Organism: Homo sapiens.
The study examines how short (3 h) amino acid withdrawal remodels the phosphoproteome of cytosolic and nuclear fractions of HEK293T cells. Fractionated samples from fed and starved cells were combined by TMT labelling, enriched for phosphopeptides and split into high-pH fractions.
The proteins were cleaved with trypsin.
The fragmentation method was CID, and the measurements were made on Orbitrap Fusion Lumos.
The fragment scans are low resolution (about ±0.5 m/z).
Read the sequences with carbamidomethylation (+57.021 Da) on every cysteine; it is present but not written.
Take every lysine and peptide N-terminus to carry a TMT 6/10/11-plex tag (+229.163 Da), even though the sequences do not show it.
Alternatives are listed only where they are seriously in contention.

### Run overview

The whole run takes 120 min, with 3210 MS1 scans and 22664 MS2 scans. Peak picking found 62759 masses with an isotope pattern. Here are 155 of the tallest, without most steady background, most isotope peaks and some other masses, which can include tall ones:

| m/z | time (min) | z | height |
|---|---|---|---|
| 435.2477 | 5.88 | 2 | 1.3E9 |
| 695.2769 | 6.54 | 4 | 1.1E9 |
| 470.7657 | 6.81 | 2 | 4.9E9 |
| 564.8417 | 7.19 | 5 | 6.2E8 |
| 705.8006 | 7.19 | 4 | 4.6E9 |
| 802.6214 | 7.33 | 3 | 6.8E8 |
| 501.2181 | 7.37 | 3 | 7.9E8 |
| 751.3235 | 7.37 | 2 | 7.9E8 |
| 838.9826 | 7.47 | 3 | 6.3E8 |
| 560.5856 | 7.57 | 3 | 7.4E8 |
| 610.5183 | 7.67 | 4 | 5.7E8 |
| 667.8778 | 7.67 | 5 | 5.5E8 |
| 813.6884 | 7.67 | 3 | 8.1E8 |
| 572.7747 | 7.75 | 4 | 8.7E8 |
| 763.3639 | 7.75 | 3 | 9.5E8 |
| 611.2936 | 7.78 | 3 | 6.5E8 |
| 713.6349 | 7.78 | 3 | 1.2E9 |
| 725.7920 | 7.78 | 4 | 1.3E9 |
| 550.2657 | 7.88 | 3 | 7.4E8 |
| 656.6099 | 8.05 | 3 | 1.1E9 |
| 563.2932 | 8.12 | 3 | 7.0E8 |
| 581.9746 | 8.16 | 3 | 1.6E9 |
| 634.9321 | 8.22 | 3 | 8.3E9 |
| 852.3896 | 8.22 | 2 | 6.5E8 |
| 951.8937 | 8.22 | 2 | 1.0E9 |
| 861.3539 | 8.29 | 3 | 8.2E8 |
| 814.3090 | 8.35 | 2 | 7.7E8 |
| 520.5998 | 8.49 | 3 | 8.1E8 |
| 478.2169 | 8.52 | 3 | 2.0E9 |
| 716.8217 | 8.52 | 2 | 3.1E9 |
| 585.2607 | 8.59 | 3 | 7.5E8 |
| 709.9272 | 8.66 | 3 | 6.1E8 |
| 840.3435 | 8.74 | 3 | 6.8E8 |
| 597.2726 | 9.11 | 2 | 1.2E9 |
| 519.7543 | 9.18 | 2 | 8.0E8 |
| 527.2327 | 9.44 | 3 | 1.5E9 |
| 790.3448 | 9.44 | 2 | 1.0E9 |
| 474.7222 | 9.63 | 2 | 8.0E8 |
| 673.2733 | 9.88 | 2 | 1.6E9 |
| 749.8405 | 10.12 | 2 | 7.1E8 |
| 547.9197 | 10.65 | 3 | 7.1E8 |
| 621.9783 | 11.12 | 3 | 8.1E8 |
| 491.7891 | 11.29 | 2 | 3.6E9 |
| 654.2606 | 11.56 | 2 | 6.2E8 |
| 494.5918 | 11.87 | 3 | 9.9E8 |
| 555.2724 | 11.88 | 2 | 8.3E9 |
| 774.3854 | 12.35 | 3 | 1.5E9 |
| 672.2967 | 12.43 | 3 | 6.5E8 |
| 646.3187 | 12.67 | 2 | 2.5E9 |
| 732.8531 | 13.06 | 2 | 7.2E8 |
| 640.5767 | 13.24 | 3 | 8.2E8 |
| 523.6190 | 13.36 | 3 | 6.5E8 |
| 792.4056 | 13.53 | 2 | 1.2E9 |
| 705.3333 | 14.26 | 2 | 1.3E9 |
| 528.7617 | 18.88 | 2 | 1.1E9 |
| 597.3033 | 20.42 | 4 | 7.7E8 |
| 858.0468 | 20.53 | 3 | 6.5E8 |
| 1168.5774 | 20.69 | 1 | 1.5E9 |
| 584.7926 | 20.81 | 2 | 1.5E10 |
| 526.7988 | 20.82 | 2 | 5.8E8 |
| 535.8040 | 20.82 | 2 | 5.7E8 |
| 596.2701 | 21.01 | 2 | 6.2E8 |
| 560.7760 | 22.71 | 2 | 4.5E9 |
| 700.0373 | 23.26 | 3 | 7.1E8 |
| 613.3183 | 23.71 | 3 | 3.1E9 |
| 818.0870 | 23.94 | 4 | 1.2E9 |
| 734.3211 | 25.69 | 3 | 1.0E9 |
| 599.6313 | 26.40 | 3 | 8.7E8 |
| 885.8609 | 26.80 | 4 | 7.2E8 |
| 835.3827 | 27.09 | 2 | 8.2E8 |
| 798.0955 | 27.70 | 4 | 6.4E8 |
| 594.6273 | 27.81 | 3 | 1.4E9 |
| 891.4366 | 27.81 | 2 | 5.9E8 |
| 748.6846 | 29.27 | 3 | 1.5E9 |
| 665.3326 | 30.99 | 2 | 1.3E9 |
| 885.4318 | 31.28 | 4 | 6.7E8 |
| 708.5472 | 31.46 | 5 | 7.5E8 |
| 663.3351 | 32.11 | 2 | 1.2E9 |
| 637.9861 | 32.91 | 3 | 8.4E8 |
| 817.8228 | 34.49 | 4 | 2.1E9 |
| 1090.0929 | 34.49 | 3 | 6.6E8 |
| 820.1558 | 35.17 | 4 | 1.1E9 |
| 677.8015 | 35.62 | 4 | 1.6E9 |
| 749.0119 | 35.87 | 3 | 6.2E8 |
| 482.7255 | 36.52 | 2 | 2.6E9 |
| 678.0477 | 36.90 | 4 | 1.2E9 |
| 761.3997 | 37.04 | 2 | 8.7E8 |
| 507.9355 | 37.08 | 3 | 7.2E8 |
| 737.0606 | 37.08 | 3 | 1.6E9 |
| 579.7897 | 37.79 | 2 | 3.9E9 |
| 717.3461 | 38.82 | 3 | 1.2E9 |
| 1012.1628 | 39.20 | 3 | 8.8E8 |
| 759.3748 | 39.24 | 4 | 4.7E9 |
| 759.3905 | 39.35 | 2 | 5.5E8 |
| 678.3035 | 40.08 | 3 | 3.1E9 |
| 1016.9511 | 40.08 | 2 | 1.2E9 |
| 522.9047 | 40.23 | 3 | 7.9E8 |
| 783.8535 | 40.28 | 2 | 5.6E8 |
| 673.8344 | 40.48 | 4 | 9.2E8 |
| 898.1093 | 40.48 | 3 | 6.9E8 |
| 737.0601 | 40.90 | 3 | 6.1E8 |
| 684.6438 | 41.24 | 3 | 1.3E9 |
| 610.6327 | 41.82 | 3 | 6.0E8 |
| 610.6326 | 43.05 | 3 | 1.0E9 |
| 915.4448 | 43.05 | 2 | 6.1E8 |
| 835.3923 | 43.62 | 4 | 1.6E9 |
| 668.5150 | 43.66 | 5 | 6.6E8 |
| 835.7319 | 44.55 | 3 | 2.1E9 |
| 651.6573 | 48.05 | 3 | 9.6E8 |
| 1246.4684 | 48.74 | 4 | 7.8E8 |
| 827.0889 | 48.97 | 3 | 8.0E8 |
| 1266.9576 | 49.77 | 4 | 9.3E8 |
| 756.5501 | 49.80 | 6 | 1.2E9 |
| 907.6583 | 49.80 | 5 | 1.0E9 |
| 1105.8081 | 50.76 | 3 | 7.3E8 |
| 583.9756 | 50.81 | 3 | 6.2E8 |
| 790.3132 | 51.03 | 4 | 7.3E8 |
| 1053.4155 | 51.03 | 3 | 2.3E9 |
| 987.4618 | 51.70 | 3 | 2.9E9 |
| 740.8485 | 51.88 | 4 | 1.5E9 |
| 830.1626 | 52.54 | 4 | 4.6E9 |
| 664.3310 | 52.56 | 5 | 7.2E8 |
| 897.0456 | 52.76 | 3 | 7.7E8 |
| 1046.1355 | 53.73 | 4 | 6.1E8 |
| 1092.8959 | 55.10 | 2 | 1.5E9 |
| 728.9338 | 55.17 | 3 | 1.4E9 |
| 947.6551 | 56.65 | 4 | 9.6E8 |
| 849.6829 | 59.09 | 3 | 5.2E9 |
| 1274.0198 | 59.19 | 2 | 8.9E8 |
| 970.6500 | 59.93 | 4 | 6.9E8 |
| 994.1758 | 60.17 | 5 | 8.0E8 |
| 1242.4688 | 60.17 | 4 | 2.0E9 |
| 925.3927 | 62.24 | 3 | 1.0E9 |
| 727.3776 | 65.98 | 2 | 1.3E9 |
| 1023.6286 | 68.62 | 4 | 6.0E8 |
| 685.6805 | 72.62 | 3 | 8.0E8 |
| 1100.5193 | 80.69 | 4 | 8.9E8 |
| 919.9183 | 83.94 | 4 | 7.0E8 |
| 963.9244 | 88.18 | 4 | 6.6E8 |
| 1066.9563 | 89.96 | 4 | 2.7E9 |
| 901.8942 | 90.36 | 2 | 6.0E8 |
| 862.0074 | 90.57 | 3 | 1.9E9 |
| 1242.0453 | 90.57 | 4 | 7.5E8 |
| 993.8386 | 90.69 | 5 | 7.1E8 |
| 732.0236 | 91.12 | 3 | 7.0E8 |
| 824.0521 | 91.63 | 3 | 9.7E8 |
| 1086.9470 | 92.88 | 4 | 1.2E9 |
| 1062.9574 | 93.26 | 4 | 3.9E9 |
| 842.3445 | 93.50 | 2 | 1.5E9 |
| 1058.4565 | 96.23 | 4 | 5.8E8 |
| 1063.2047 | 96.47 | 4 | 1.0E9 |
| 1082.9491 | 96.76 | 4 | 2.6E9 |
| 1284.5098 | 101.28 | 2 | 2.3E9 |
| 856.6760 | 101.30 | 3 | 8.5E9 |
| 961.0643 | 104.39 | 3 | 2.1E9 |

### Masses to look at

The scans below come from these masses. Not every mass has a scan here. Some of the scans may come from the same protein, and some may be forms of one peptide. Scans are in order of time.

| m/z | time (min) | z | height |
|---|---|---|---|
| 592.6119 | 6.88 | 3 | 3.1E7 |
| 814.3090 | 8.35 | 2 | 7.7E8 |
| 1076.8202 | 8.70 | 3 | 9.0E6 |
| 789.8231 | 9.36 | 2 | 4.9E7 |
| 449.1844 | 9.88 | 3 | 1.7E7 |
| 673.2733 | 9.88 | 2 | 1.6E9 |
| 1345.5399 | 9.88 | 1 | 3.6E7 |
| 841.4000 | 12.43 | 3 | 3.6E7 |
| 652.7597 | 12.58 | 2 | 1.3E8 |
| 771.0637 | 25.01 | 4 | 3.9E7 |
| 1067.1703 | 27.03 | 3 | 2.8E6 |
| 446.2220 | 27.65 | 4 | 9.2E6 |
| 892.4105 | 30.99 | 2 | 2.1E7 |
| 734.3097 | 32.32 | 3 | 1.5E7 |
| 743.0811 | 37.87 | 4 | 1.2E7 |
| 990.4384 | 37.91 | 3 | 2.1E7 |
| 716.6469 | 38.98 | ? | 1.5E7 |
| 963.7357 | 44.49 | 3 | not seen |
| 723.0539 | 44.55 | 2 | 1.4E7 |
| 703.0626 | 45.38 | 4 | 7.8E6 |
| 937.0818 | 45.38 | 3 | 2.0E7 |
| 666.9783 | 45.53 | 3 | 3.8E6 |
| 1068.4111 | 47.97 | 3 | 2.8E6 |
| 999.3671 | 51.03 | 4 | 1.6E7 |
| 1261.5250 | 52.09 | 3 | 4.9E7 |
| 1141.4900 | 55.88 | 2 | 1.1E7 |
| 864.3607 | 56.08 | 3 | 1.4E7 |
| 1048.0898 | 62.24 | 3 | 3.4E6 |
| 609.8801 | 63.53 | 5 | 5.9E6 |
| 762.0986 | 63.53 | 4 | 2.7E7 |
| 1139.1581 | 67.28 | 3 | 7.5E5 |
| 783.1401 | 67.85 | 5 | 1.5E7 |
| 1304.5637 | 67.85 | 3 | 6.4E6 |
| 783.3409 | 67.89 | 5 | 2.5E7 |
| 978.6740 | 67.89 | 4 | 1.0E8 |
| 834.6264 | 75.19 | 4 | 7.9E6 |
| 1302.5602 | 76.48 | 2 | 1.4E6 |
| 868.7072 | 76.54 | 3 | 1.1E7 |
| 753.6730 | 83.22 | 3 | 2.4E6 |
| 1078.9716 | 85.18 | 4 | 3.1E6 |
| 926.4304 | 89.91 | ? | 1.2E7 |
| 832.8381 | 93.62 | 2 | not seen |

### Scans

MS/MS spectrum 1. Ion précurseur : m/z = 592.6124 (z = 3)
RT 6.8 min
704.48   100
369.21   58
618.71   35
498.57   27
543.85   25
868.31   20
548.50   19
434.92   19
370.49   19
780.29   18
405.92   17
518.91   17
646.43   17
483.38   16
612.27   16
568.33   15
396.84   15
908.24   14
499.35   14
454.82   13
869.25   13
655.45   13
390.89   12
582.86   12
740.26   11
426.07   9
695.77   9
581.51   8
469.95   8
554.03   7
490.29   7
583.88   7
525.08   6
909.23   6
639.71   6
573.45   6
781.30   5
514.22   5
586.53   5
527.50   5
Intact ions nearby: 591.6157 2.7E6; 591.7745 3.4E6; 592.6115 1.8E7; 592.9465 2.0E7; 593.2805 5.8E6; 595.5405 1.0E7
Proposed peptide: AGSS(+79.97)PAQGAQNEPPR, 70% or AGS(+79.97)SPAQGAQNEPPR, 25%
The peaks do not settle the modification site.
Fragment assignments (first sequence): 369.21 (y3), 405.92 (b7-H3PO4(2+) or y7(2+)), 434.92 (y8(2+)), 454.82 (b7(2+)), 469.95 (b9-H3PO4(2+)), 483.38 (b8(2+)), 514.22 (b4-H3PO4), 518.91 (b9(2+)), 582.86 (y11(2+) or b10(2+)), 612.27 (y5 or b4), 639.71 (b11(2+)), 655.45 (b12-H3PO4(2+)), 704.48 (b12(2+)), 740.26 (y6), 780.29 (b6), 781.30 (b6+i), 868.31 (y8), 869.25 (y8+i), 908.24 (b7), 909.23 (b7+i)

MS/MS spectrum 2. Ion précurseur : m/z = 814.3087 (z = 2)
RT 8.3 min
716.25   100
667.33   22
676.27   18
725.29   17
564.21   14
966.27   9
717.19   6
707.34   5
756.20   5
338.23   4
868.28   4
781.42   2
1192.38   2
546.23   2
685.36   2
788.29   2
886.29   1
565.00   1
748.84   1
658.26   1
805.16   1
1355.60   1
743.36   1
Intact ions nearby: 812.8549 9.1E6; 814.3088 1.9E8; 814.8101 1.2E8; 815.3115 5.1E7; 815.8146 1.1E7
Proposed peptide: S(+79.97)RS(+79.97)YT(+79.97)PEYR, 70% or S(+79.97)RSY(+79.97)T(+79.97)PEYR, 10% or SRS(+79.97)Y(+79.97)T(+79.97)PEYR, 5%
The peaks do not settle the modification site.
Fragment assignments (first sequence): 338.23 (y2), 546.23 (y4-H2O), 564.21 (y4), 966.27 (b5-H3PO4), 1192.38 (b7-H3PO4), 1355.60 (b8-H3PO4)

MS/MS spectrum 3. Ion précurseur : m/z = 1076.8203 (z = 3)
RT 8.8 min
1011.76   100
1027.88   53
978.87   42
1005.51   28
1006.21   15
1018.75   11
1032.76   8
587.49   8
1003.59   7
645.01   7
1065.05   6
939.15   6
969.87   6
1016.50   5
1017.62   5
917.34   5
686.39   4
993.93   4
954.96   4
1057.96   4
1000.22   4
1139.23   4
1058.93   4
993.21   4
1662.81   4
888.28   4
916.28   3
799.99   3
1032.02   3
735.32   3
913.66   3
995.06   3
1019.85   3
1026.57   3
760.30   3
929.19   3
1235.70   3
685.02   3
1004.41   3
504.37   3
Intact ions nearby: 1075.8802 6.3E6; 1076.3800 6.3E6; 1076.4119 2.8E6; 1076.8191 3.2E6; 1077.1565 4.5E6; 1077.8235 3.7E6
Proposed peptide: S(+79.97)ASNGSKTDT(+79.97)EEEEEQQQQQK, 15% or SAS(+79.97)NGSKTDT(+79.97)EEEEEQQQQQK, 10% or SASNGS(+79.97)KTDT(+79.97)EEEEEQQQQQK, 10% or S(+79.97)ASNGS(+79.97)KTDTEEEEEQQQQQK, 10%
The peaks do not settle the modification site.
Fragment assignments (first sequence): 504.37 (y2), 587.49 (b8-H3PO4(2+)), 645.01 (b9-H3PO4(2+)), 735.32 (b10-H3PO4(2+)), 760.30 (y4), 799.99 (b11-H3PO4(2+)), 929.19 (b13-H3PO4(2+)), 993.93 (b14-H3PO4(2+)), 1016.50 (y6), 1057.96 (b15-H3PO4(2+))

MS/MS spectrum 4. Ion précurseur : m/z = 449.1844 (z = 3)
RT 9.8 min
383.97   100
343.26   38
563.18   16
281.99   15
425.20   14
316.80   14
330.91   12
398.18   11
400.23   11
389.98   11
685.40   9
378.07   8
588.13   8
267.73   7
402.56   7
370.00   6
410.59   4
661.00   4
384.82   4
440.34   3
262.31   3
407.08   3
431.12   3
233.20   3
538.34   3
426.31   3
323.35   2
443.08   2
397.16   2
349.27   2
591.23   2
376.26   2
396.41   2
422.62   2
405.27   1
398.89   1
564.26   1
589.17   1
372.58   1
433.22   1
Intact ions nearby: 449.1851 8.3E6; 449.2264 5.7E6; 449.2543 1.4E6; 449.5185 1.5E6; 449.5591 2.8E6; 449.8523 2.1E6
Proposed peptide: S(+79.97)PS(+79.97)PYYSR, 99%
Fragment assignments: 262.31 (y2), 330.91 (b4-H3PO4(2+)), 343.26 (y5(2+)), 425.20 (y3), 563.18 (b3-H3PO4), 564.26 (b3-H3PO4+i), 588.13 (y4), 589.17 (y4+i), 685.40 (y5)

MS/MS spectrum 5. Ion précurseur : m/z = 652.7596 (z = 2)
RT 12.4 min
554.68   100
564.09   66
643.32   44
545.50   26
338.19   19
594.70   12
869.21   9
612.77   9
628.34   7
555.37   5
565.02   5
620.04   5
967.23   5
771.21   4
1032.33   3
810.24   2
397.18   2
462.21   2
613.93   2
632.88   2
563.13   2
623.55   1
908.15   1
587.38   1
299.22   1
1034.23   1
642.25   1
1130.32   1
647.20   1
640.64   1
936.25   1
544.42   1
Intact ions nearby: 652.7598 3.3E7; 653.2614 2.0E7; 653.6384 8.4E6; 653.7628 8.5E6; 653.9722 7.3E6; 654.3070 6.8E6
Proposed peptide: S(+79.97)YT(+79.97)PEYR, 99%
Fragment assignments: 338.19 (y2), 397.18 (b1), 462.21 (b2-H3PO4), 564.09 (y4), 565.02 (y4+i), 647.20 (y5-H3PO4), 869.21 (b5-H3PO4), 967.23 (b5), 1032.33 (b6-H3PO4), 1130.32 (b6)

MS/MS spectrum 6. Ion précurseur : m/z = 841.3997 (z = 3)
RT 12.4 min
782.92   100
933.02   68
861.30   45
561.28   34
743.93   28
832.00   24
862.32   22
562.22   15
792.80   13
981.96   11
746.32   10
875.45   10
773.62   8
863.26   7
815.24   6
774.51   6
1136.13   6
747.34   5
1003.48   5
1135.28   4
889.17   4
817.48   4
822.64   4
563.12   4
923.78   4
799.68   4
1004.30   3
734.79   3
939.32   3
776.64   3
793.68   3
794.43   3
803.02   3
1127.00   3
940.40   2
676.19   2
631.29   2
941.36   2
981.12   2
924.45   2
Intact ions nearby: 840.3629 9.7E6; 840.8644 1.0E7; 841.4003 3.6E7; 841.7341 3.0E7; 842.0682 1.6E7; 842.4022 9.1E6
Proposed peptide: GSQEDDPAAT(+79.97)QRPPSN(+0.98)GGAK, 25%
Fragment assignments: 561.28 (y4), 562.22 (y4+i), 631.29 (b4), 676.19 (y5), 782.92 (y13(2+) or b13-H3PO4(2+)), 861.30 (b6), 862.32 (b6+i), 889.17 (y15(2+))

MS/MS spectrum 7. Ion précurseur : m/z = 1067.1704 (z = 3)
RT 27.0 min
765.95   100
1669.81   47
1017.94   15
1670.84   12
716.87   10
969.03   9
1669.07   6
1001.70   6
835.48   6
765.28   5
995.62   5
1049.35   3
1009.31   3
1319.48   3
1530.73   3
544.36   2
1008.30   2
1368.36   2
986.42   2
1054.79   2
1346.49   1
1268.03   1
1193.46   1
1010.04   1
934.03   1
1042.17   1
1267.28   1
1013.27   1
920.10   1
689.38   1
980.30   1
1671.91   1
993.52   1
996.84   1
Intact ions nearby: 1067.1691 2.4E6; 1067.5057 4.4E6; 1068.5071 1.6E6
Proposed peptide: none found

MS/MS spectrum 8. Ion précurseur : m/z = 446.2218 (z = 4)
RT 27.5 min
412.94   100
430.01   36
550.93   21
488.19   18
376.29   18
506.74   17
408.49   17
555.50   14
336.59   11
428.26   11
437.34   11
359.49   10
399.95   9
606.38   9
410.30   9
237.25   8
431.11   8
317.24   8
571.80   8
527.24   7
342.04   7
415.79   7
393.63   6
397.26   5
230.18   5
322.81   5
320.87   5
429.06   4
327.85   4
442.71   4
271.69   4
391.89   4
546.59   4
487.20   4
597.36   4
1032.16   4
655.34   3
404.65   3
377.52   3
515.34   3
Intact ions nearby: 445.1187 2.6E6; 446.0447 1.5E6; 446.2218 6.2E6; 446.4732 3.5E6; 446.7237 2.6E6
Proposed peptide: EEPSQNDIS(+79.97)PK, 99%
Fragment assignments: 237.25 (y2(2+)), 271.69 (y3-H3PO4(2+)), 320.87 (y3(2+)), 376.29 (y1), 391.89 (b5-H2O(2+)), 442.71 (y6-H3PO4(2+)), 488.19 (b2), 515.34 (b7(2+)), 571.80 (b8(2+)), 606.38 (b9-H3PO4(2+))

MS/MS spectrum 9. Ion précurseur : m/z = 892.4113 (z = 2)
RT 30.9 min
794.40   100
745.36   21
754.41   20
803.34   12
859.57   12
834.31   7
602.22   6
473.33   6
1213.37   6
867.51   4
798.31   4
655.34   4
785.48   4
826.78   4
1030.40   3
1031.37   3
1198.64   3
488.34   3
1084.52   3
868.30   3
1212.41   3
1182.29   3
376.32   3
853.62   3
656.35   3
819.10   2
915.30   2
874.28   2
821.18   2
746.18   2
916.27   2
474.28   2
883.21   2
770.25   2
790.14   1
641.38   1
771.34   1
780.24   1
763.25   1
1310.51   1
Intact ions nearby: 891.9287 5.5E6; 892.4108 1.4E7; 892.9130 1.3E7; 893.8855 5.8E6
Proposed peptide: S(+79.97)VS(+79.97)RS(+79.97)PVPEK, 70%
Fragment assignments: 376.32 (y1), 602.22 (y3), 798.31 (y5), 819.10 (b4), 867.51 (y6-H3PO4), 1084.52 (b7-H3PO4), 1182.29 (b7), 1310.51 (b9-H3PO4)

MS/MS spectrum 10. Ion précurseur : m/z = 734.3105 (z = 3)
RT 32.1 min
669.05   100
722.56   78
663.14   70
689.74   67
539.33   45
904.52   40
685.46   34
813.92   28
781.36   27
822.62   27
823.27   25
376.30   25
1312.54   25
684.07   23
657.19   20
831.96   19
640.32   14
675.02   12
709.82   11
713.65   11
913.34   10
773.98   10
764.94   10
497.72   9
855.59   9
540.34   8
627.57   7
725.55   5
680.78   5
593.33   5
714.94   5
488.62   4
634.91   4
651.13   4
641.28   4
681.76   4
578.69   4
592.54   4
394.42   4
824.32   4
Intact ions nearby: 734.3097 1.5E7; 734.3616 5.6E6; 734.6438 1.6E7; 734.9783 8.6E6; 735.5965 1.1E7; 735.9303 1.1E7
Proposed peptide: QLS(+79.97)GQS(+79.97)TSS(+79.97)DTTYK, 15% or QLS(+79.97)GQST(+79.97)SS(+79.97)DTTYK, 15% or QLS(+79.97)GQSTS(+79.97)S(+79.97)DTTYK, 15% or QLS(+79.97)GQS(+79.97)TS(+79.97)SDTTYK, 10%
The peaks do not settle the modification site.
Fragment assignments (first sequence): 376.30 (y1), 497.72 (b7-H3PO4(2+)), 539.33 (y2), 640.32 (y3), 641.28 (y3+i), 680.78 (y9-H2O(2+)), 689.74 (y9(2+)), 725.55 (b5-H3PO4), 781.36 (b11(2+)), 823.27 (b5), 824.32 (b5+i), 831.96 (b12(2+)), 904.52 (b13-H2O(2+)), 913.34 (b13(2+) or y13-H2O(2+))

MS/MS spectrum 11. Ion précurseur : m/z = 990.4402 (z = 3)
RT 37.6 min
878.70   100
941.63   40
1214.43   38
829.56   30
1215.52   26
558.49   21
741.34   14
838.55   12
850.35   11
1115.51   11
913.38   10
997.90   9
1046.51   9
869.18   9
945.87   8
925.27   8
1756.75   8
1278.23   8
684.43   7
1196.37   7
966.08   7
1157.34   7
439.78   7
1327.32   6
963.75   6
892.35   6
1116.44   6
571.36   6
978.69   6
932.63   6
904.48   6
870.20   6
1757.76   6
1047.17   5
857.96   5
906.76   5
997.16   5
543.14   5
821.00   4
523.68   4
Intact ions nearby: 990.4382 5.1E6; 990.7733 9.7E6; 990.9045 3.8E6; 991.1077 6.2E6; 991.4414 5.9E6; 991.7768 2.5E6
Proposed peptide: AAAAGLGHPAS(+79.97)PGGSEDGPPGSEEEDAAR, 95%
Fragment assignments: 439.78 (b8(2+)), 523.68 (b10(2+)), 543.14 (y5-H2O), 558.49 (b11-H3PO4(2+)), 571.36 (b5), 684.43 (b6), 741.34 (b7), 821.00 (b16(2+)), 829.56 (b17-H3PO4(2+)), 850.35 (a8), 857.96 (b18-H3PO4(2+)), 878.70 (b17(2+) or y18(2+)), 913.38 (y19-H3PO4(2+)), 997.90 (y20(2+)), 1046.51 (b10 or y21(2+)), 1157.34 (y11), 1214.43 (y12), 1215.52 (y12+i), 1278.23 (b26-H3PO4(2+)), 1327.32 (b26(2+)), 1756.75 (y18), 1757.76 (y18+i)

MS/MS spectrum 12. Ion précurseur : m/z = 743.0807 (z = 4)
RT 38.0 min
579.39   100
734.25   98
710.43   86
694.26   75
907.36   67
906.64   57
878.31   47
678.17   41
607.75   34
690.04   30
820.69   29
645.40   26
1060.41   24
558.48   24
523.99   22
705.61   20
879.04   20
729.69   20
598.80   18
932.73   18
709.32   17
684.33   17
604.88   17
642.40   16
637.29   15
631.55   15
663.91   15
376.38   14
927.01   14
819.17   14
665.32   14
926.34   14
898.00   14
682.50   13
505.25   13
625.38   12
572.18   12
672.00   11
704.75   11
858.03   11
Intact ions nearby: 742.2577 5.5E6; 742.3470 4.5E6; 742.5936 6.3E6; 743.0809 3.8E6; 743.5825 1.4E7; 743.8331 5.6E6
Same neutral mass as scan 11, at another charge and at about the same time. Shared peaks include that scan's b6, b10(2+) and b16(2+).
Proposed peptide: AAAAGLGHPAS(+79.97)PGGSEDGPPGSEEEDAAR, 90%
Fragment assignments: 523.99 (b10(2+)), 558.48 (b11-H3PO4(2+)), 579.39 (y11(2+)), 607.75 (y12(2+) or b11(2+)), 663.91 (b14-H3PO4(2+)), 665.32 (y13(2+)), 684.33 (b6), 690.04 (y6), 729.69 (y14(2+)), 819.17 (y7), 820.69 (b16(2+)), 858.03 (b18-H3PO4(2+)), 878.31 (b17(2+) or b8), 879.04 (y18(2+)), 898.00 (b18-H2O(2+)), 907.36 (b18(2+)), 1060.41 (y10)

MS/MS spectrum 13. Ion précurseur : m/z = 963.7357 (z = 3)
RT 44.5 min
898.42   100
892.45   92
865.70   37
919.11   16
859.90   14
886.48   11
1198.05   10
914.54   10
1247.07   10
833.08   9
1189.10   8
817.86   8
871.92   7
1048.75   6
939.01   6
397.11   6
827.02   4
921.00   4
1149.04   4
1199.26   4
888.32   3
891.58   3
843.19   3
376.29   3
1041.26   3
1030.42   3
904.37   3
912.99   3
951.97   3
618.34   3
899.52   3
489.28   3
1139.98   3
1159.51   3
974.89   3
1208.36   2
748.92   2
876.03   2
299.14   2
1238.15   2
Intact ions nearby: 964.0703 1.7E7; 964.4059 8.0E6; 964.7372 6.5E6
Proposed peptide: S(+79.97)PGYES(+79.97)ESS(+79.97)RYESQNTELK, 60% or S(+79.97)PGYES(+79.97)ES(+79.97)SRYESQNTELK, 30%
The peaks do not settle the modification site.
Fragment assignments (first sequence): 376.29 (y1), 397.11 (b1), 489.28 (y2), 618.34 (y3), 748.92 (y10(2+)), 827.02 (y12-H3PO4(2+)), 843.19 (b5), 876.03 (y12(2+)), 891.58 (y13-H3PO4(2+)), 974.89 (y14-H3PO4(2+)), 1041.26 (b7-H3PO4), 1159.51 (y8-H2O), 1198.05 (y18-H3PO4(2+)), 1238.15 (y18-H2O(2+)), 1247.07 (y18(2+))

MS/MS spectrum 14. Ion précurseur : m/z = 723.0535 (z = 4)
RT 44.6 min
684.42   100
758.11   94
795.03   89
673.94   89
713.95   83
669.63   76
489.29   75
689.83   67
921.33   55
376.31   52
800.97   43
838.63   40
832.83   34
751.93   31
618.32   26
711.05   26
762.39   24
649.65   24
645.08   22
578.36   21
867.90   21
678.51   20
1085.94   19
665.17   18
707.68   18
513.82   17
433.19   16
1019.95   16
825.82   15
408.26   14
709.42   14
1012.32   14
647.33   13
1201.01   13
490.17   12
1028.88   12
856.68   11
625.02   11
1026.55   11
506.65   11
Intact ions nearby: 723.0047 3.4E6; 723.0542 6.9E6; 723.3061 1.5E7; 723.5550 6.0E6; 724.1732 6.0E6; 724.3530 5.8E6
Proposed peptide: S(+79.97)PGYES(+79.97)ESS(+79.97)RYESQNTELK, 20% or S(+79.97)PGYES(+79.97)ES(+79.97)SRYESQNTELK, 20% or S(+79.97)PGYESES(+79.97)S(+79.97)RYESQNTELK, 15%
The peaks do not settle the modification site.
Fragment assignments (first sequence): 376.31 (y1), 489.29 (y2), 490.17 (y2+i), 618.32 (y3), 832.83 (y11(2+)), 856.68 (b11(2+)), 921.33 (b12(2+)), 1019.95 (b14-H2O(2+)), 1028.88 (b14(2+)), 1085.94 (b15(2+)), 1201.01 (b17(2+))

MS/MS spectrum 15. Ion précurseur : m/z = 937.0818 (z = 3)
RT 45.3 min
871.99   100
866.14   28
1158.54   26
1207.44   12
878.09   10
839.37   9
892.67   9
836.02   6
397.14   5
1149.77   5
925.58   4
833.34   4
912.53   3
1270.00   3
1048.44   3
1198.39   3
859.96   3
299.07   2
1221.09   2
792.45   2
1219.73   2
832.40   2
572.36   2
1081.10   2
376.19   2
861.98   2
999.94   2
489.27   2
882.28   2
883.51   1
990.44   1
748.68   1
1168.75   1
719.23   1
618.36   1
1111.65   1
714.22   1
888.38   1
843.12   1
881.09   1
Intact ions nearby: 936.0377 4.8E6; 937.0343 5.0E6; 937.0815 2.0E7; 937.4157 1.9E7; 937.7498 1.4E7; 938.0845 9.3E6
Proposed peptide: S(+79.97)PGYES(+79.97)ESSRYESQNTELK, 90%
Fragment assignments: 397.14 (b1), 792.45 (y11(2+)), 833.34 (y5), 836.02 (y12(2+)), 871.99 (b12-H2O(2+)), 1158.54 (y17(2+)), 1207.44 (y18(2+))

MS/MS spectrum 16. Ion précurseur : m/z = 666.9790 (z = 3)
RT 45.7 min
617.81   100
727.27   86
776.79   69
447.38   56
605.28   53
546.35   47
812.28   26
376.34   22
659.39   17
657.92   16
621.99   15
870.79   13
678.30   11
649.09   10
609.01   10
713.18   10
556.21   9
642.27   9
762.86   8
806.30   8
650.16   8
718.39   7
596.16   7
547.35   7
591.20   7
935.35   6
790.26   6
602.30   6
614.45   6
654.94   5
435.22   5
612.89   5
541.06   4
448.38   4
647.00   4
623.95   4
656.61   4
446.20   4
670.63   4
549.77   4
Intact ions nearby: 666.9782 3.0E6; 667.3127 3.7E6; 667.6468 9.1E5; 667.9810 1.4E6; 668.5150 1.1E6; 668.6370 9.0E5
Proposed peptide: DHSDS(+79.97)DDQMLVAK, 55% or DHS(+79.97)DSDDQMLVAK, 45%
The peaks do not settle the modification site.
Fragment assignments (first sequence): 376.34 (y1), 447.38 (y2), 448.38 (y2+i), 546.35 (y3), 547.35 (y3+i), 556.21 (b8-H3PO4(2+)), 605.28 (b8(2+)), 621.99 (b9-H3PO4(2+)), 659.39 (y4), 678.30 (b10-H3PO4(2+)), 727.27 (b10(2+)), 776.79 (b11(2+)), 812.28 (b12(2+))

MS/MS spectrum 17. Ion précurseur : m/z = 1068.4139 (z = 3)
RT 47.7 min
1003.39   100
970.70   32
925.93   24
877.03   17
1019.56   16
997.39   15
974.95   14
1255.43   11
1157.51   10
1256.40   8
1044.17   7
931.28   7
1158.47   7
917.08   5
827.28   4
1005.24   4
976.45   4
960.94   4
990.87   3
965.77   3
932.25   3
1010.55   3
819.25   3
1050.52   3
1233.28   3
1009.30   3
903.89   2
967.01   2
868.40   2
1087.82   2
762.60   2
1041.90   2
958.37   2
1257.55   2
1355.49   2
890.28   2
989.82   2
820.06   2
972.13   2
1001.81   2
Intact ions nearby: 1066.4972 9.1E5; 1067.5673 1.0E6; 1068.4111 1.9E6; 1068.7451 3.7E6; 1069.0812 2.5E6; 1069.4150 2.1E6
Proposed peptide: CQTAEADS(+79.97)ES(+79.97)DHEVPEPES(+79.97)EMK, 85%
Fragment assignments: 868.40 (y12(2+)), 890.28 (b6), 925.93 (b14-H3PO4(2+)), 931.28 (y6-H3PO4), 965.77 (b14-H2O(2+)), 974.95 (b14(2+)), 1005.24 (b7), 1157.51 (y16(2+) or y8-H3PO4), 1255.43 (y8), 1256.40 (y8+i)

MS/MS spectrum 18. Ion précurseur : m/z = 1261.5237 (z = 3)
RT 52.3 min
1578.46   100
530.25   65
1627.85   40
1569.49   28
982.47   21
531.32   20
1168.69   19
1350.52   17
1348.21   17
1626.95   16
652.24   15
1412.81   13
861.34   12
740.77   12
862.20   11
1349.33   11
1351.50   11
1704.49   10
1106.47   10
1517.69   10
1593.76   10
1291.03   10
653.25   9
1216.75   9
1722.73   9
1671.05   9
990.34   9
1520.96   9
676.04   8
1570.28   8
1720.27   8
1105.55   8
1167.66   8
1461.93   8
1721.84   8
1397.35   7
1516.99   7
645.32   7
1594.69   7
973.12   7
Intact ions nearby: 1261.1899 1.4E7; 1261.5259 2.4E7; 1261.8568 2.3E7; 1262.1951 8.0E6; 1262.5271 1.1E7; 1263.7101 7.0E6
Proposed peptide: no reliable match

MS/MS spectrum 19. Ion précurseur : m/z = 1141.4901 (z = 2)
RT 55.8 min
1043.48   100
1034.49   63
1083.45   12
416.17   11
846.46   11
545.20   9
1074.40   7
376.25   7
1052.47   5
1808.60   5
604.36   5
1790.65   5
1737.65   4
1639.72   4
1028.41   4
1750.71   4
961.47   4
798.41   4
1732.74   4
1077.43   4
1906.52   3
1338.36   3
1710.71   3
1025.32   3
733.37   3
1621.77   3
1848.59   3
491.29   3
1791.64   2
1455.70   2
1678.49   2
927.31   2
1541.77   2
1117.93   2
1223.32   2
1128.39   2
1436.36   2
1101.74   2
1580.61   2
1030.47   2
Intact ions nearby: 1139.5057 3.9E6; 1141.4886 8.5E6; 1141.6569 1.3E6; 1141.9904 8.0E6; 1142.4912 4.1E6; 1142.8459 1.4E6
Proposed peptide: ADEPSS(+79.97)EES(+79.97)DLEIDK, 70% or ADEPS(+79.97)SEES(+79.97)DLEIDK, 30%
The peaks do not settle the modification site.
Fragment assignments (first sequence): 376.25 (y1), 416.17 (b2), 491.29 (y2), 545.20 (b3), 604.36 (y3), 733.37 (y4), 798.41 (b6-H3PO4), 846.46 (y5), 927.31 (b7-H3PO4), 961.47 (y6), 1025.32 (b7), 1030.47 (y7-H3PO4), 1128.39 (y7), 1223.32 (b9-H3PO4), 1338.36 (b10-H3PO4), 1436.36 (b10), 1455.70 (y10-H3PO4), 1580.61 (b12-H3PO4), 1639.72 (y12-H3PO4), 1678.49 (b12), 1737.65 (y12), 1791.64 (b13), 1808.60 (b14-H3PO4), 1848.59 (y13-H2O), 1906.52 (b14)

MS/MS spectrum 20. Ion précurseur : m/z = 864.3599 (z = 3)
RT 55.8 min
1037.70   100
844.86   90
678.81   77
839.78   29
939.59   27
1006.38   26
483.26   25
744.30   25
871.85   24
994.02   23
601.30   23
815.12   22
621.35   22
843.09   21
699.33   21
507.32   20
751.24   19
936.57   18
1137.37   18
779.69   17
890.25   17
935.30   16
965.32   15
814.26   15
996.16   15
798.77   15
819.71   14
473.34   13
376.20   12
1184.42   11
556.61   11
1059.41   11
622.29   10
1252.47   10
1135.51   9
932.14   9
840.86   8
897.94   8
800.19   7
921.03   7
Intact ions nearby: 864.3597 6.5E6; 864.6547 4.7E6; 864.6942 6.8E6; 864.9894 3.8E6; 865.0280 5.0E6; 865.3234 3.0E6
Proposed peptide: EGPGEEHFEDMAS(+79.97)DEDMK, 99%
Fragment assignments: 376.20 (y1), 483.26 (b7(2+)), 507.32 (y2), 556.61 (b8(2+)), 621.35 (b9(2+)), 678.81 (b10(2+)), 699.33 (b5), 744.30 (b11(2+)), 751.24 (y4), 779.69 (b12(2+)), 800.19 (a6), 814.26 (b13-H3PO4(2+) or y11(2+)), 871.85 (b14-H3PO4(2+)), 897.94 (y13-H3PO4(2+)), 921.03 (b14(2+)), 935.30 (y6-H3PO4), 936.57 (b15-H3PO4(2+)), 965.32 (b7), 994.02 (b16-H3PO4(2+)), 1006.38 (y7-H3PO4), 1059.41 (b17-H3PO4(2+)), 1137.37 (y8-H3PO4), 1252.47 (y9-H3PO4)

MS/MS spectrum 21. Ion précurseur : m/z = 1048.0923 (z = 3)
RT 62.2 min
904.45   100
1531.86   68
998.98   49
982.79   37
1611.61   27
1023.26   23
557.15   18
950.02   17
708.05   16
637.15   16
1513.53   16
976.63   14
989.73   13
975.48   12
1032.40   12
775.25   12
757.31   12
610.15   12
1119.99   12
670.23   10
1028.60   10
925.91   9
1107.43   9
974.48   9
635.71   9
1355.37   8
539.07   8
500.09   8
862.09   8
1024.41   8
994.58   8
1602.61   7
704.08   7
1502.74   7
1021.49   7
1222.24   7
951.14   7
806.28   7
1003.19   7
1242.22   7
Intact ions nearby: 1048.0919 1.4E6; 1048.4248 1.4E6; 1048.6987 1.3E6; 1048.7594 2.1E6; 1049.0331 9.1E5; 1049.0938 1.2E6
Proposed peptide: GGGGDMAEPS(+79.97)EAGDAPPDDGPPGELGPDGPD, 90%
Fragment assignments: 500.09 (y5), 539.07 (y6-H2O), 557.15 (y6), 635.71 (b12-H3PO4(2+)), 670.23 (y7), 757.31 (b7-H2O or b15-H3PO4(2+)), 775.25 (b7), 904.45 (b8), 1032.40 (y11-H2O), 1107.43 (y12), 1513.53 (b15-H3PO4 or y16-H2O), 1602.61 (y17), 1611.61 (b15)

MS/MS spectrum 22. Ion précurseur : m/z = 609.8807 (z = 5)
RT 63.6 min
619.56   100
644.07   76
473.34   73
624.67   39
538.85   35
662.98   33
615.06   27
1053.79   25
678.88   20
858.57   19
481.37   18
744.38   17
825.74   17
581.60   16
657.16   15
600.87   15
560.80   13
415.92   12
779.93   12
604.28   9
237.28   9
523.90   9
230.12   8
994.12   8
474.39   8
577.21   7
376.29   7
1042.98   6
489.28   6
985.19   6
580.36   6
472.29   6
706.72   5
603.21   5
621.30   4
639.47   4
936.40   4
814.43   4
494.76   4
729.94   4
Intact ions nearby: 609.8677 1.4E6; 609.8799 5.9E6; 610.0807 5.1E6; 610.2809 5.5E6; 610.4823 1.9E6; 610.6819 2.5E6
Against scan 20, this peptide measures about 454.31 Da heavier. Recurring here: that scan's b9(2+), b10(2+) and y1.
Proposed peptide: EGPGEEHFEDMAS(+79.97)DEDMKPK, 99%
Fragment assignments: 237.28 (y2(2+)), 376.29 (y1), 415.92 (y3(2+)), 473.34 (y2), 474.39 (y2+i), 481.37 (y4(2+)), 538.85 (y5(2+)), 621.30 (b9(2+)), 678.88 (b10(2+)), 744.38 (b11(2+) or y8(2+)), 779.93 (b12(2+) or y9(2+)), 814.43 (b13-H3PO4(2+)), 858.57 (b18(3+)), 936.40 (b15-H3PO4(2+)), 994.12 (b16-H3PO4(2+)), 1042.98 (b16(2+))

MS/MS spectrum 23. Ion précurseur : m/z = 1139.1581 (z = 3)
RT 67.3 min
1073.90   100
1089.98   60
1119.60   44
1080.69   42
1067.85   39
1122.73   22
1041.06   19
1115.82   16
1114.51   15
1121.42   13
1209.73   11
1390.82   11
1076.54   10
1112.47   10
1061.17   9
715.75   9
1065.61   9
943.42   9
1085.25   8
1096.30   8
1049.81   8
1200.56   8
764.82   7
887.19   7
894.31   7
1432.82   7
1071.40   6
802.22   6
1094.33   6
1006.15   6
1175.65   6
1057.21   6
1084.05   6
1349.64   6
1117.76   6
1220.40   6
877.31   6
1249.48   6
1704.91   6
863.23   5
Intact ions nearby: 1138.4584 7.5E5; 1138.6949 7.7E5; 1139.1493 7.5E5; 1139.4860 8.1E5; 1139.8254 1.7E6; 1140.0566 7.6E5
Proposed peptide: TATDS(+79.97)DERIDDEIDT(+79.97)EVEETQEEK, 40% or TAT(+79.97)DSDERIDDEIDT(+79.97)EVEETQEEK, 25% or T(+79.97)ATDSDERIDDEIDT(+79.97)EVEETQEEK, 20%
The peaks do not settle the modification site.
Fragment assignments (first sequence): 715.75 (b11-H3PO4(2+)), 764.82 (b11(2+)), 802.22 (b6-H3PO4), 894.31 (b14-H3PO4(2+)), 943.42 (b14(2+)), 1049.81 (b16-H3PO4(2+)), 1115.82 (y16(2+)), 1121.42 (y7), 1200.56 (b9-H3PO4), 1209.73 (y18-H3PO4(2+)), 1249.48 (y18-H2O(2+)), 1349.64 (y9), 1432.82 (y10-H3PO4)

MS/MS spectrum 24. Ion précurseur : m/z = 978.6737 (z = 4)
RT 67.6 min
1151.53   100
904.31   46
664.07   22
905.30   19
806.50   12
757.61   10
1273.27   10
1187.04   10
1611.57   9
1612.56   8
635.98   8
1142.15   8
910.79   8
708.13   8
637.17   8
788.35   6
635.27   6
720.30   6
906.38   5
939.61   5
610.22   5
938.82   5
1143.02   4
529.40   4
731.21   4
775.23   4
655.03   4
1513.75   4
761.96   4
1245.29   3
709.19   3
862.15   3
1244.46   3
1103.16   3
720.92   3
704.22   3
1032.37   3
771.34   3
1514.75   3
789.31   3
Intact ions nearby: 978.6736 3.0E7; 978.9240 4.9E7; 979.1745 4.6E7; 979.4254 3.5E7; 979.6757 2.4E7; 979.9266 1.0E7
Relative to scan 21, the neutral mass is about 769.41 Da heavier. The peaks in common include scan 21's b7, b8 and b15.
Proposed peptide: GGGGDMAEPS(+79.97)EAGDAPPDDGPPGELGPDGPDGPEEK, 90%
Fragment assignments: 529.40 (y8(2+)), 635.27 (y10(2+)), 664.07 (y11(2+)), 704.22 (b6), 720.30 (y12(2+)), 731.21 (y4), 771.34 (y5-NH3), 775.23 (b7), 788.35 (y5), 789.31 (y5+i), 806.50 (b15(2+)), 862.15 (y15(2+)), 904.31 (b8), 905.30 (b8+i), 910.79 (y16(2+)), 1142.15 (y21-H2O(2+)), 1151.53 (y21(2+)), 1187.04 (y22(2+)), 1273.27 (b26-H3PO4(2+)), 1611.57 (b15), 1612.56 (b15+i)

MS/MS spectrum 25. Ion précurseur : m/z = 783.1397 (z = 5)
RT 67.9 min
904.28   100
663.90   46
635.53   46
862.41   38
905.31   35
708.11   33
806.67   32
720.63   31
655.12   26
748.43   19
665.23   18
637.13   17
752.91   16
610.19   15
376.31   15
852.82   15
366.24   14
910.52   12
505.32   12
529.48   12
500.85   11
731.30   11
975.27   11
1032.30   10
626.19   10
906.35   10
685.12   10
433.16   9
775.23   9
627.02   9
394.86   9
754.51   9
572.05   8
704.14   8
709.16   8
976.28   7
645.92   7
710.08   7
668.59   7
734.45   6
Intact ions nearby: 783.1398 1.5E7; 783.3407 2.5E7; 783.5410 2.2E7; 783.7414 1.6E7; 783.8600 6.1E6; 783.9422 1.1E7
The same neutral mass as scan 24, in a different charge state and at about the same time. The peaks in common include that scan's b7, b8, y4, y8(2+), y10(2+), y11(2+), y12(2+) and y16(2+).
Proposed peptide: GGGGDMAEPS(+79.97)EAGDAPPDDGPPGELGPDGPDGPEEK, 90%
Fragment assignments: 366.24 (y4(2+)), 376.31 (y1), 394.86 (y5(2+)), 500.85 (y7(2+)), 505.32 (y2), 529.48 (y8(2+)), 635.53 (y10(2+)), 663.90 (y11(2+)), 704.14 (b6), 720.63 (y12(2+)), 731.30 (y4), 775.23 (b7), 904.28 (b8), 905.31 (b8+i), 910.52 (y16(2+))

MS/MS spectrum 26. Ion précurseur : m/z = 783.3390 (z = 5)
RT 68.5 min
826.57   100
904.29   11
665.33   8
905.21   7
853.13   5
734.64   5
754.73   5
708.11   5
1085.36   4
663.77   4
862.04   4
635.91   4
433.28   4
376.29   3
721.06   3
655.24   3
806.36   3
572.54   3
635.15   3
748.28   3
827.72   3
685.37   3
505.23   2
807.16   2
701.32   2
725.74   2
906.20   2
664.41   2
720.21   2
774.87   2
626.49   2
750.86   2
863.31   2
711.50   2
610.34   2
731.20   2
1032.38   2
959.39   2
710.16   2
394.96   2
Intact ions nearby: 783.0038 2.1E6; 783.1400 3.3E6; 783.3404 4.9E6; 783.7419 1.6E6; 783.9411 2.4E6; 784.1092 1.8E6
Proposed peptide: GGGGDMAEPS(+79.97)EAGDAPPDDGPPGELGPDGPDGPEEK via the M+1 peak, 90%
Fragment assignments: 376.29 (y1), 505.23 (y2), 663.77 (y11(2+)), 862.04 (y15(2+)), 904.29 (b8), 905.21 (b8+i)

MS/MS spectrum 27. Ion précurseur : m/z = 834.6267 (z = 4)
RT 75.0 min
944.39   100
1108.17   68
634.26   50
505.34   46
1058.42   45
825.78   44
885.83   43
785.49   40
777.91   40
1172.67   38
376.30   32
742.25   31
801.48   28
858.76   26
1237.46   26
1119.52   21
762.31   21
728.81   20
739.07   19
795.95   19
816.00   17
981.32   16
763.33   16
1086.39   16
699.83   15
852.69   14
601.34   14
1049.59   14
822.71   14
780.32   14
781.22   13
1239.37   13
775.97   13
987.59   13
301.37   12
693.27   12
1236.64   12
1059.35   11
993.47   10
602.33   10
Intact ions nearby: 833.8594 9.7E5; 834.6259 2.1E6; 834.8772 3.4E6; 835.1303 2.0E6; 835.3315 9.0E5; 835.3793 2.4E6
Proposed peptide: TATDS(+79.97)DERIDDEIDTEVEETQEEK, 50% or T(+79.97)ATDSDERIDDEIDTEVEETQEEK, 25% or TAT(+79.97)DSDERIDDEIDTEVEETQEEK, 20%
The peaks do not settle the modification site.
Fragment assignments (first sequence): 376.30 (y1), 505.34 (y2), 634.26 (y3), 762.31 (y4), 780.32 (b12-H3PO4(2+)), 785.49 (b5), 885.83 (b13(2+)), 1049.59 (b16-H2O(2+)), 1058.42 (b16(2+)), 1108.17 (b17(2+)), 1172.67 (b18(2+)), 1237.46 (b19(2+))

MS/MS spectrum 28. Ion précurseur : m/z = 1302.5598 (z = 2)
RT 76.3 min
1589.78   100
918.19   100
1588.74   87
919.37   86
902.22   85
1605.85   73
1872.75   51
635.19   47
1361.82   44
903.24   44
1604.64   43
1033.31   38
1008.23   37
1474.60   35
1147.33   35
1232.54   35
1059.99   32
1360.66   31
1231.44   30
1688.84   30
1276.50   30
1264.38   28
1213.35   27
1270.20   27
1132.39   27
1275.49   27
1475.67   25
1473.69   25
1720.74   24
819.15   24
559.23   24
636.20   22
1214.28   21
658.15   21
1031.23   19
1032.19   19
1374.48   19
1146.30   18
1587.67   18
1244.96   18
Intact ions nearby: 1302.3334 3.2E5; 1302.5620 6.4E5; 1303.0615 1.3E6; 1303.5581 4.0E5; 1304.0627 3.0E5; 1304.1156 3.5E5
Proposed peptide: AEEVEDETVELDVS(+79.97)DEEMAR, 99%
Fragment assignments: 559.23 (b3), 635.19 (y5), 636.20 (y5+i), 658.15 (b4), 819.15 (y7-H3PO4), 902.22 (b6), 903.24 (b6+i), 918.19 (y8-H3PO4), 1031.23 (b7), 1033.31 (y9-H3PO4), 1132.39 (b8), 1146.30 (y10-H3PO4), 1213.35 (b9-H2O), 1214.28 (b9-H2O+i), 1231.44 (b9), 1275.49 (y11-H3PO4), 1360.66 (b10), 1374.48 (y12-H3PO4), 1473.69 (b11), 1588.74 (b12), 1589.78 (b12+i), 1604.64 (y14-H3PO4)

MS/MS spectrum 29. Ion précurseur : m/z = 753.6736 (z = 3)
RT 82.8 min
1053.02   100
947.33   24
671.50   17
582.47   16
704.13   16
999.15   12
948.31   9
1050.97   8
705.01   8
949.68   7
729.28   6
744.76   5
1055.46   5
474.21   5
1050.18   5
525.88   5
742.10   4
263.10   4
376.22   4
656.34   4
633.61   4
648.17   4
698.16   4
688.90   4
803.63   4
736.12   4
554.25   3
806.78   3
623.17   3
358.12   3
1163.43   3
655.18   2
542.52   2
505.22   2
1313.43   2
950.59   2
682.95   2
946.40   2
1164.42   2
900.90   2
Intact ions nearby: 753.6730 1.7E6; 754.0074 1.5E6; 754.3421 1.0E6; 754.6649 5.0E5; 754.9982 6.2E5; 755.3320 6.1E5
Proposed peptide: QPVS(+79.97)PEPGPDADEDGPVLM, 80%
Fragment assignments: 263.10 (y2), 358.12 (b1), 554.25 (b3), 947.33 (b6), 948.31 (b6+i), 999.15 (b17(2+)), 1055.46 (b18(2+)), 1313.43 (b10)

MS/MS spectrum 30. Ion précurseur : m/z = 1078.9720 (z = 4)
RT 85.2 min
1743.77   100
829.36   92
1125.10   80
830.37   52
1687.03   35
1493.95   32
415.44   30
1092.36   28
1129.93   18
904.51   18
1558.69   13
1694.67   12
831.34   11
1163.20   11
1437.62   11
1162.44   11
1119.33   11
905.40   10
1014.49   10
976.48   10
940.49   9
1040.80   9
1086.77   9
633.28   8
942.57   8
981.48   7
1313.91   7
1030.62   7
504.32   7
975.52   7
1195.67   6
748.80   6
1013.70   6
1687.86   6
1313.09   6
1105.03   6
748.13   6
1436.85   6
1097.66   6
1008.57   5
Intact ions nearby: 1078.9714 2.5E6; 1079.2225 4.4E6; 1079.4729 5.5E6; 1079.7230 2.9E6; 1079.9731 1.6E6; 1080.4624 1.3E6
Proposed peptide: NGFPHPEPDCNPSEAASEES(+79.97)NS(+79.97)EIEQEIPVEQK, 30% or NGFPHPEPDCNPSEAAS(+79.97)EES(+79.97)NSEIEQEIPVEQK, 25% or NGFPHPEPDCNPSEAAS(+79.97)EESNS(+79.97)EIEQEIPVEQK, 25%
The peaks do not settle the modification site.
Fragment assignments (first sequence): 415.44 (y5(2+)), 504.32 (y2), 633.28 (y3), 748.13 (b11(2+)), 829.36 (y5), 830.37 (y5+i), 904.51 (b14(2+)), 942.57 (y6), 975.52 (b16(2+)), 1008.57 (b7), 1129.93 (y16-H2O(2+)), 1313.09 (y21-H3PO4(2+)), 1436.85 (b23(2+))

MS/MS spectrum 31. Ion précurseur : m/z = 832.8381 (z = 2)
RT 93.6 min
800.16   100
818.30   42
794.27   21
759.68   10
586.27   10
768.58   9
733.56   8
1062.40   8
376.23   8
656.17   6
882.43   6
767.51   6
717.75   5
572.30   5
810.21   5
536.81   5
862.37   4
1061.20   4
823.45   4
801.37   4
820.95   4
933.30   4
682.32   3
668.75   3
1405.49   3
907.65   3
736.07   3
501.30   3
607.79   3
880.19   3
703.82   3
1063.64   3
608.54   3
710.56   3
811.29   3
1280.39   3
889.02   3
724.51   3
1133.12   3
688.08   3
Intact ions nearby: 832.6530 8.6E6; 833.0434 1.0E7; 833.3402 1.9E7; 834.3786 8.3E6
Proposed peptide: unassigned

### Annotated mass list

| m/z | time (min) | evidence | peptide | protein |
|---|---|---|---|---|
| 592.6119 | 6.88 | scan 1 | AGSS(+79.97)PAQGAQNEPPR (site uncertain) | TCF20 |
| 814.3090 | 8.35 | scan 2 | S(+79.97)RS(+79.97)YT(+79.97)PEYR (site uncertain) | TRA2A |
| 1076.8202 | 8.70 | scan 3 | S(+79.97)ASNGSKTDT(+79.97)EEEEEQQQQQK (only a guess) | TCF20, if the peptide is right |
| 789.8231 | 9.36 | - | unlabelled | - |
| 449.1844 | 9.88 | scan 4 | S(+79.97)PS(+79.97)PYYSR | TRA2A (or a close relative) |
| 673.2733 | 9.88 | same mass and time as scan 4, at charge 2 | S(+79.97)PS(+79.97)PYYSR | TRA2A (or a close relative) |
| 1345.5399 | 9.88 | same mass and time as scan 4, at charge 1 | S(+79.97)PS(+79.97)PYYSR | TRA2A (or a close relative) |
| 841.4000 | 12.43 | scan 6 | GSQEDDPAAT(+79.97)QRPPSN(+0.98)GGAK (only a guess) | TCF20, if the peptide is right |
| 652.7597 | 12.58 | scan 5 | S(+79.97)YT(+79.97)PEYR | TRA2A |
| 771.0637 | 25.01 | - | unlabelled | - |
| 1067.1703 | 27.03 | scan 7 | unlabelled | - |
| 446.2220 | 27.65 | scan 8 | EEPSQNDIS(+79.97)PK | DDX21 |
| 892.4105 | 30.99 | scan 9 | S(+79.97)VS(+79.97)RS(+79.97)PVPEK (uncertain) | SRSF5, if the peptide is right |
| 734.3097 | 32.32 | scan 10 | QLS(+79.97)GQS(+79.97)TSS(+79.97)DTTYK (only a guess) | TCF20, if the peptide is right |
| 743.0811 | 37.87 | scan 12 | AAAAGLGHPAS(+79.97)PGGSEDGPPGSEEEDAAR | ARID3A |
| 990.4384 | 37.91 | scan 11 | AAAAGLGHPAS(+79.97)PGGSEDGPPGSEEEDAAR | ARID3A |
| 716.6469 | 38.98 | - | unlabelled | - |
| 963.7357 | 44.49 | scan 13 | S(+79.97)PGYES(+79.97)ESS(+79.97)RYESQNTELK (site uncertain) | ZNF768 |
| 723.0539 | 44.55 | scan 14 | S(+79.97)PGYES(+79.97)ESS(+79.97)RYESQNTELK (only a guess) | ZNF768, if the peptide is right |
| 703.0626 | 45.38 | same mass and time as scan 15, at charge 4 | S(+79.97)PGYES(+79.97)ESSRYESQNTELK | ZNF768 |
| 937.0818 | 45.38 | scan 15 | S(+79.97)PGYES(+79.97)ESSRYESQNTELK | ZNF768 |
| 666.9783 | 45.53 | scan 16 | DHSDS(+79.97)DDQMLVAK (site uncertain) | GPATCH2 |
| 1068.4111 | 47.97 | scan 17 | CQTAEADS(+79.97)ES(+79.97)DHEVPEPES(+79.97)EMK | NCAPG |
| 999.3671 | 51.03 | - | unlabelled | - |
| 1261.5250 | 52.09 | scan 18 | unlabelled | - |
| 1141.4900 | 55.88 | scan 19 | ADEPSS(+79.97)EES(+79.97)DLEIDK (site uncertain) | ST13P4 (or a close relative) |
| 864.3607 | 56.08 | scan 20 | EGPGEEHFEDMAS(+79.97)DEDMK | ARID3A |
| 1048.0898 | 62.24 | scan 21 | GGGGDMAEPS(+79.97)EAGDAPPDDGPPGELGPDGPD | SNRNP70 |
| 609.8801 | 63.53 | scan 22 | EGPGEEHFEDMAS(+79.97)DEDMKPK | ARID3A |
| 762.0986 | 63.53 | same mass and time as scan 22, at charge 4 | EGPGEEHFEDMAS(+79.97)DEDMKPK | ARID3A |
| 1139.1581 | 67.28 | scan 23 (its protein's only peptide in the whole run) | TATDS(+79.97)DERIDDEIDT(+79.97)EVEETQEEK (site uncertain) | ZC3H8 (rests on one peptide) |
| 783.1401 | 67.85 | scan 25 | GGGGDMAEPS(+79.97)EAGDAPPDDGPPGELGPDGPDGPEEK | SNRNP70 |
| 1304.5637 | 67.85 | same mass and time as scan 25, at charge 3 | GGGGDMAEPS(+79.97)EAGDAPPDDGPPGELGPDGPDGPEEK | SNRNP70 |
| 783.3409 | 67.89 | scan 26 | GGGGDMAEPS(+79.97)EAGDAPPDDGPPGELGPDGPDGPEEK via the M+1 peak | SNRNP70 |
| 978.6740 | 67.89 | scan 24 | GGGGDMAEPS(+79.97)EAGDAPPDDGPPGELGPDGPDGPEEK | SNRNP70 |
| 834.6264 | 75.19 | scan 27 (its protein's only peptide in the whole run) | TATDS(+79.97)DERIDDEIDTEVEETQEEK (site uncertain) | ZC3H8 (rests on one peptide) |
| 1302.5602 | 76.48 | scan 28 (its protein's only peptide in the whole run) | AEEVEDETVELDVS(+79.97)DEEMAR | MPHOSPH6 (rests on one peptide) |
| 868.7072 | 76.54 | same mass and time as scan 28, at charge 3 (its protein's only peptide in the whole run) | AEEVEDETVELDVS(+79.97)DEEMAR | MPHOSPH6 (rests on one peptide) |
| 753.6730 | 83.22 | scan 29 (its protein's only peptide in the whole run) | QPVS(+79.97)PEPGPDADEDGPVLM (uncertain) | TSTD2, if the peptide is right (rests on one peptide) |
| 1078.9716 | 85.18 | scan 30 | NGFPHPEPDCNPSEAASEES(+79.97)NS(+79.97)EIEQEIPVEQK (only a guess) | DDX21, if the peptide is right |
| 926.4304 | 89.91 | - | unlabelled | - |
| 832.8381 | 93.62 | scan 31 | unlabelled | - |

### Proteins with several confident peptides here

- Scans 2, 4 and 5: 3 peptides of Transformer-2 protein homolog alpha (TRA2A, Q13595). These scans cover residues 84-92 and 260-267 of its 282 residues. 1 of the peptides could also come from a close relative.
- Scans 11, 12, 20 and 22: 3 peptides of AT-rich interactive domain-containing protein 3A (ARID3A, Q99856). These scans cover residues 67-95 and 107-126 of its 593 residues.
- Scans 21, 24, 25 and 26: 2 peptides of U1 small nuclear ribonucleoprotein 70 kDa (SNRNP70, P08621). These scans cover residues 311-346 of its 437 residues.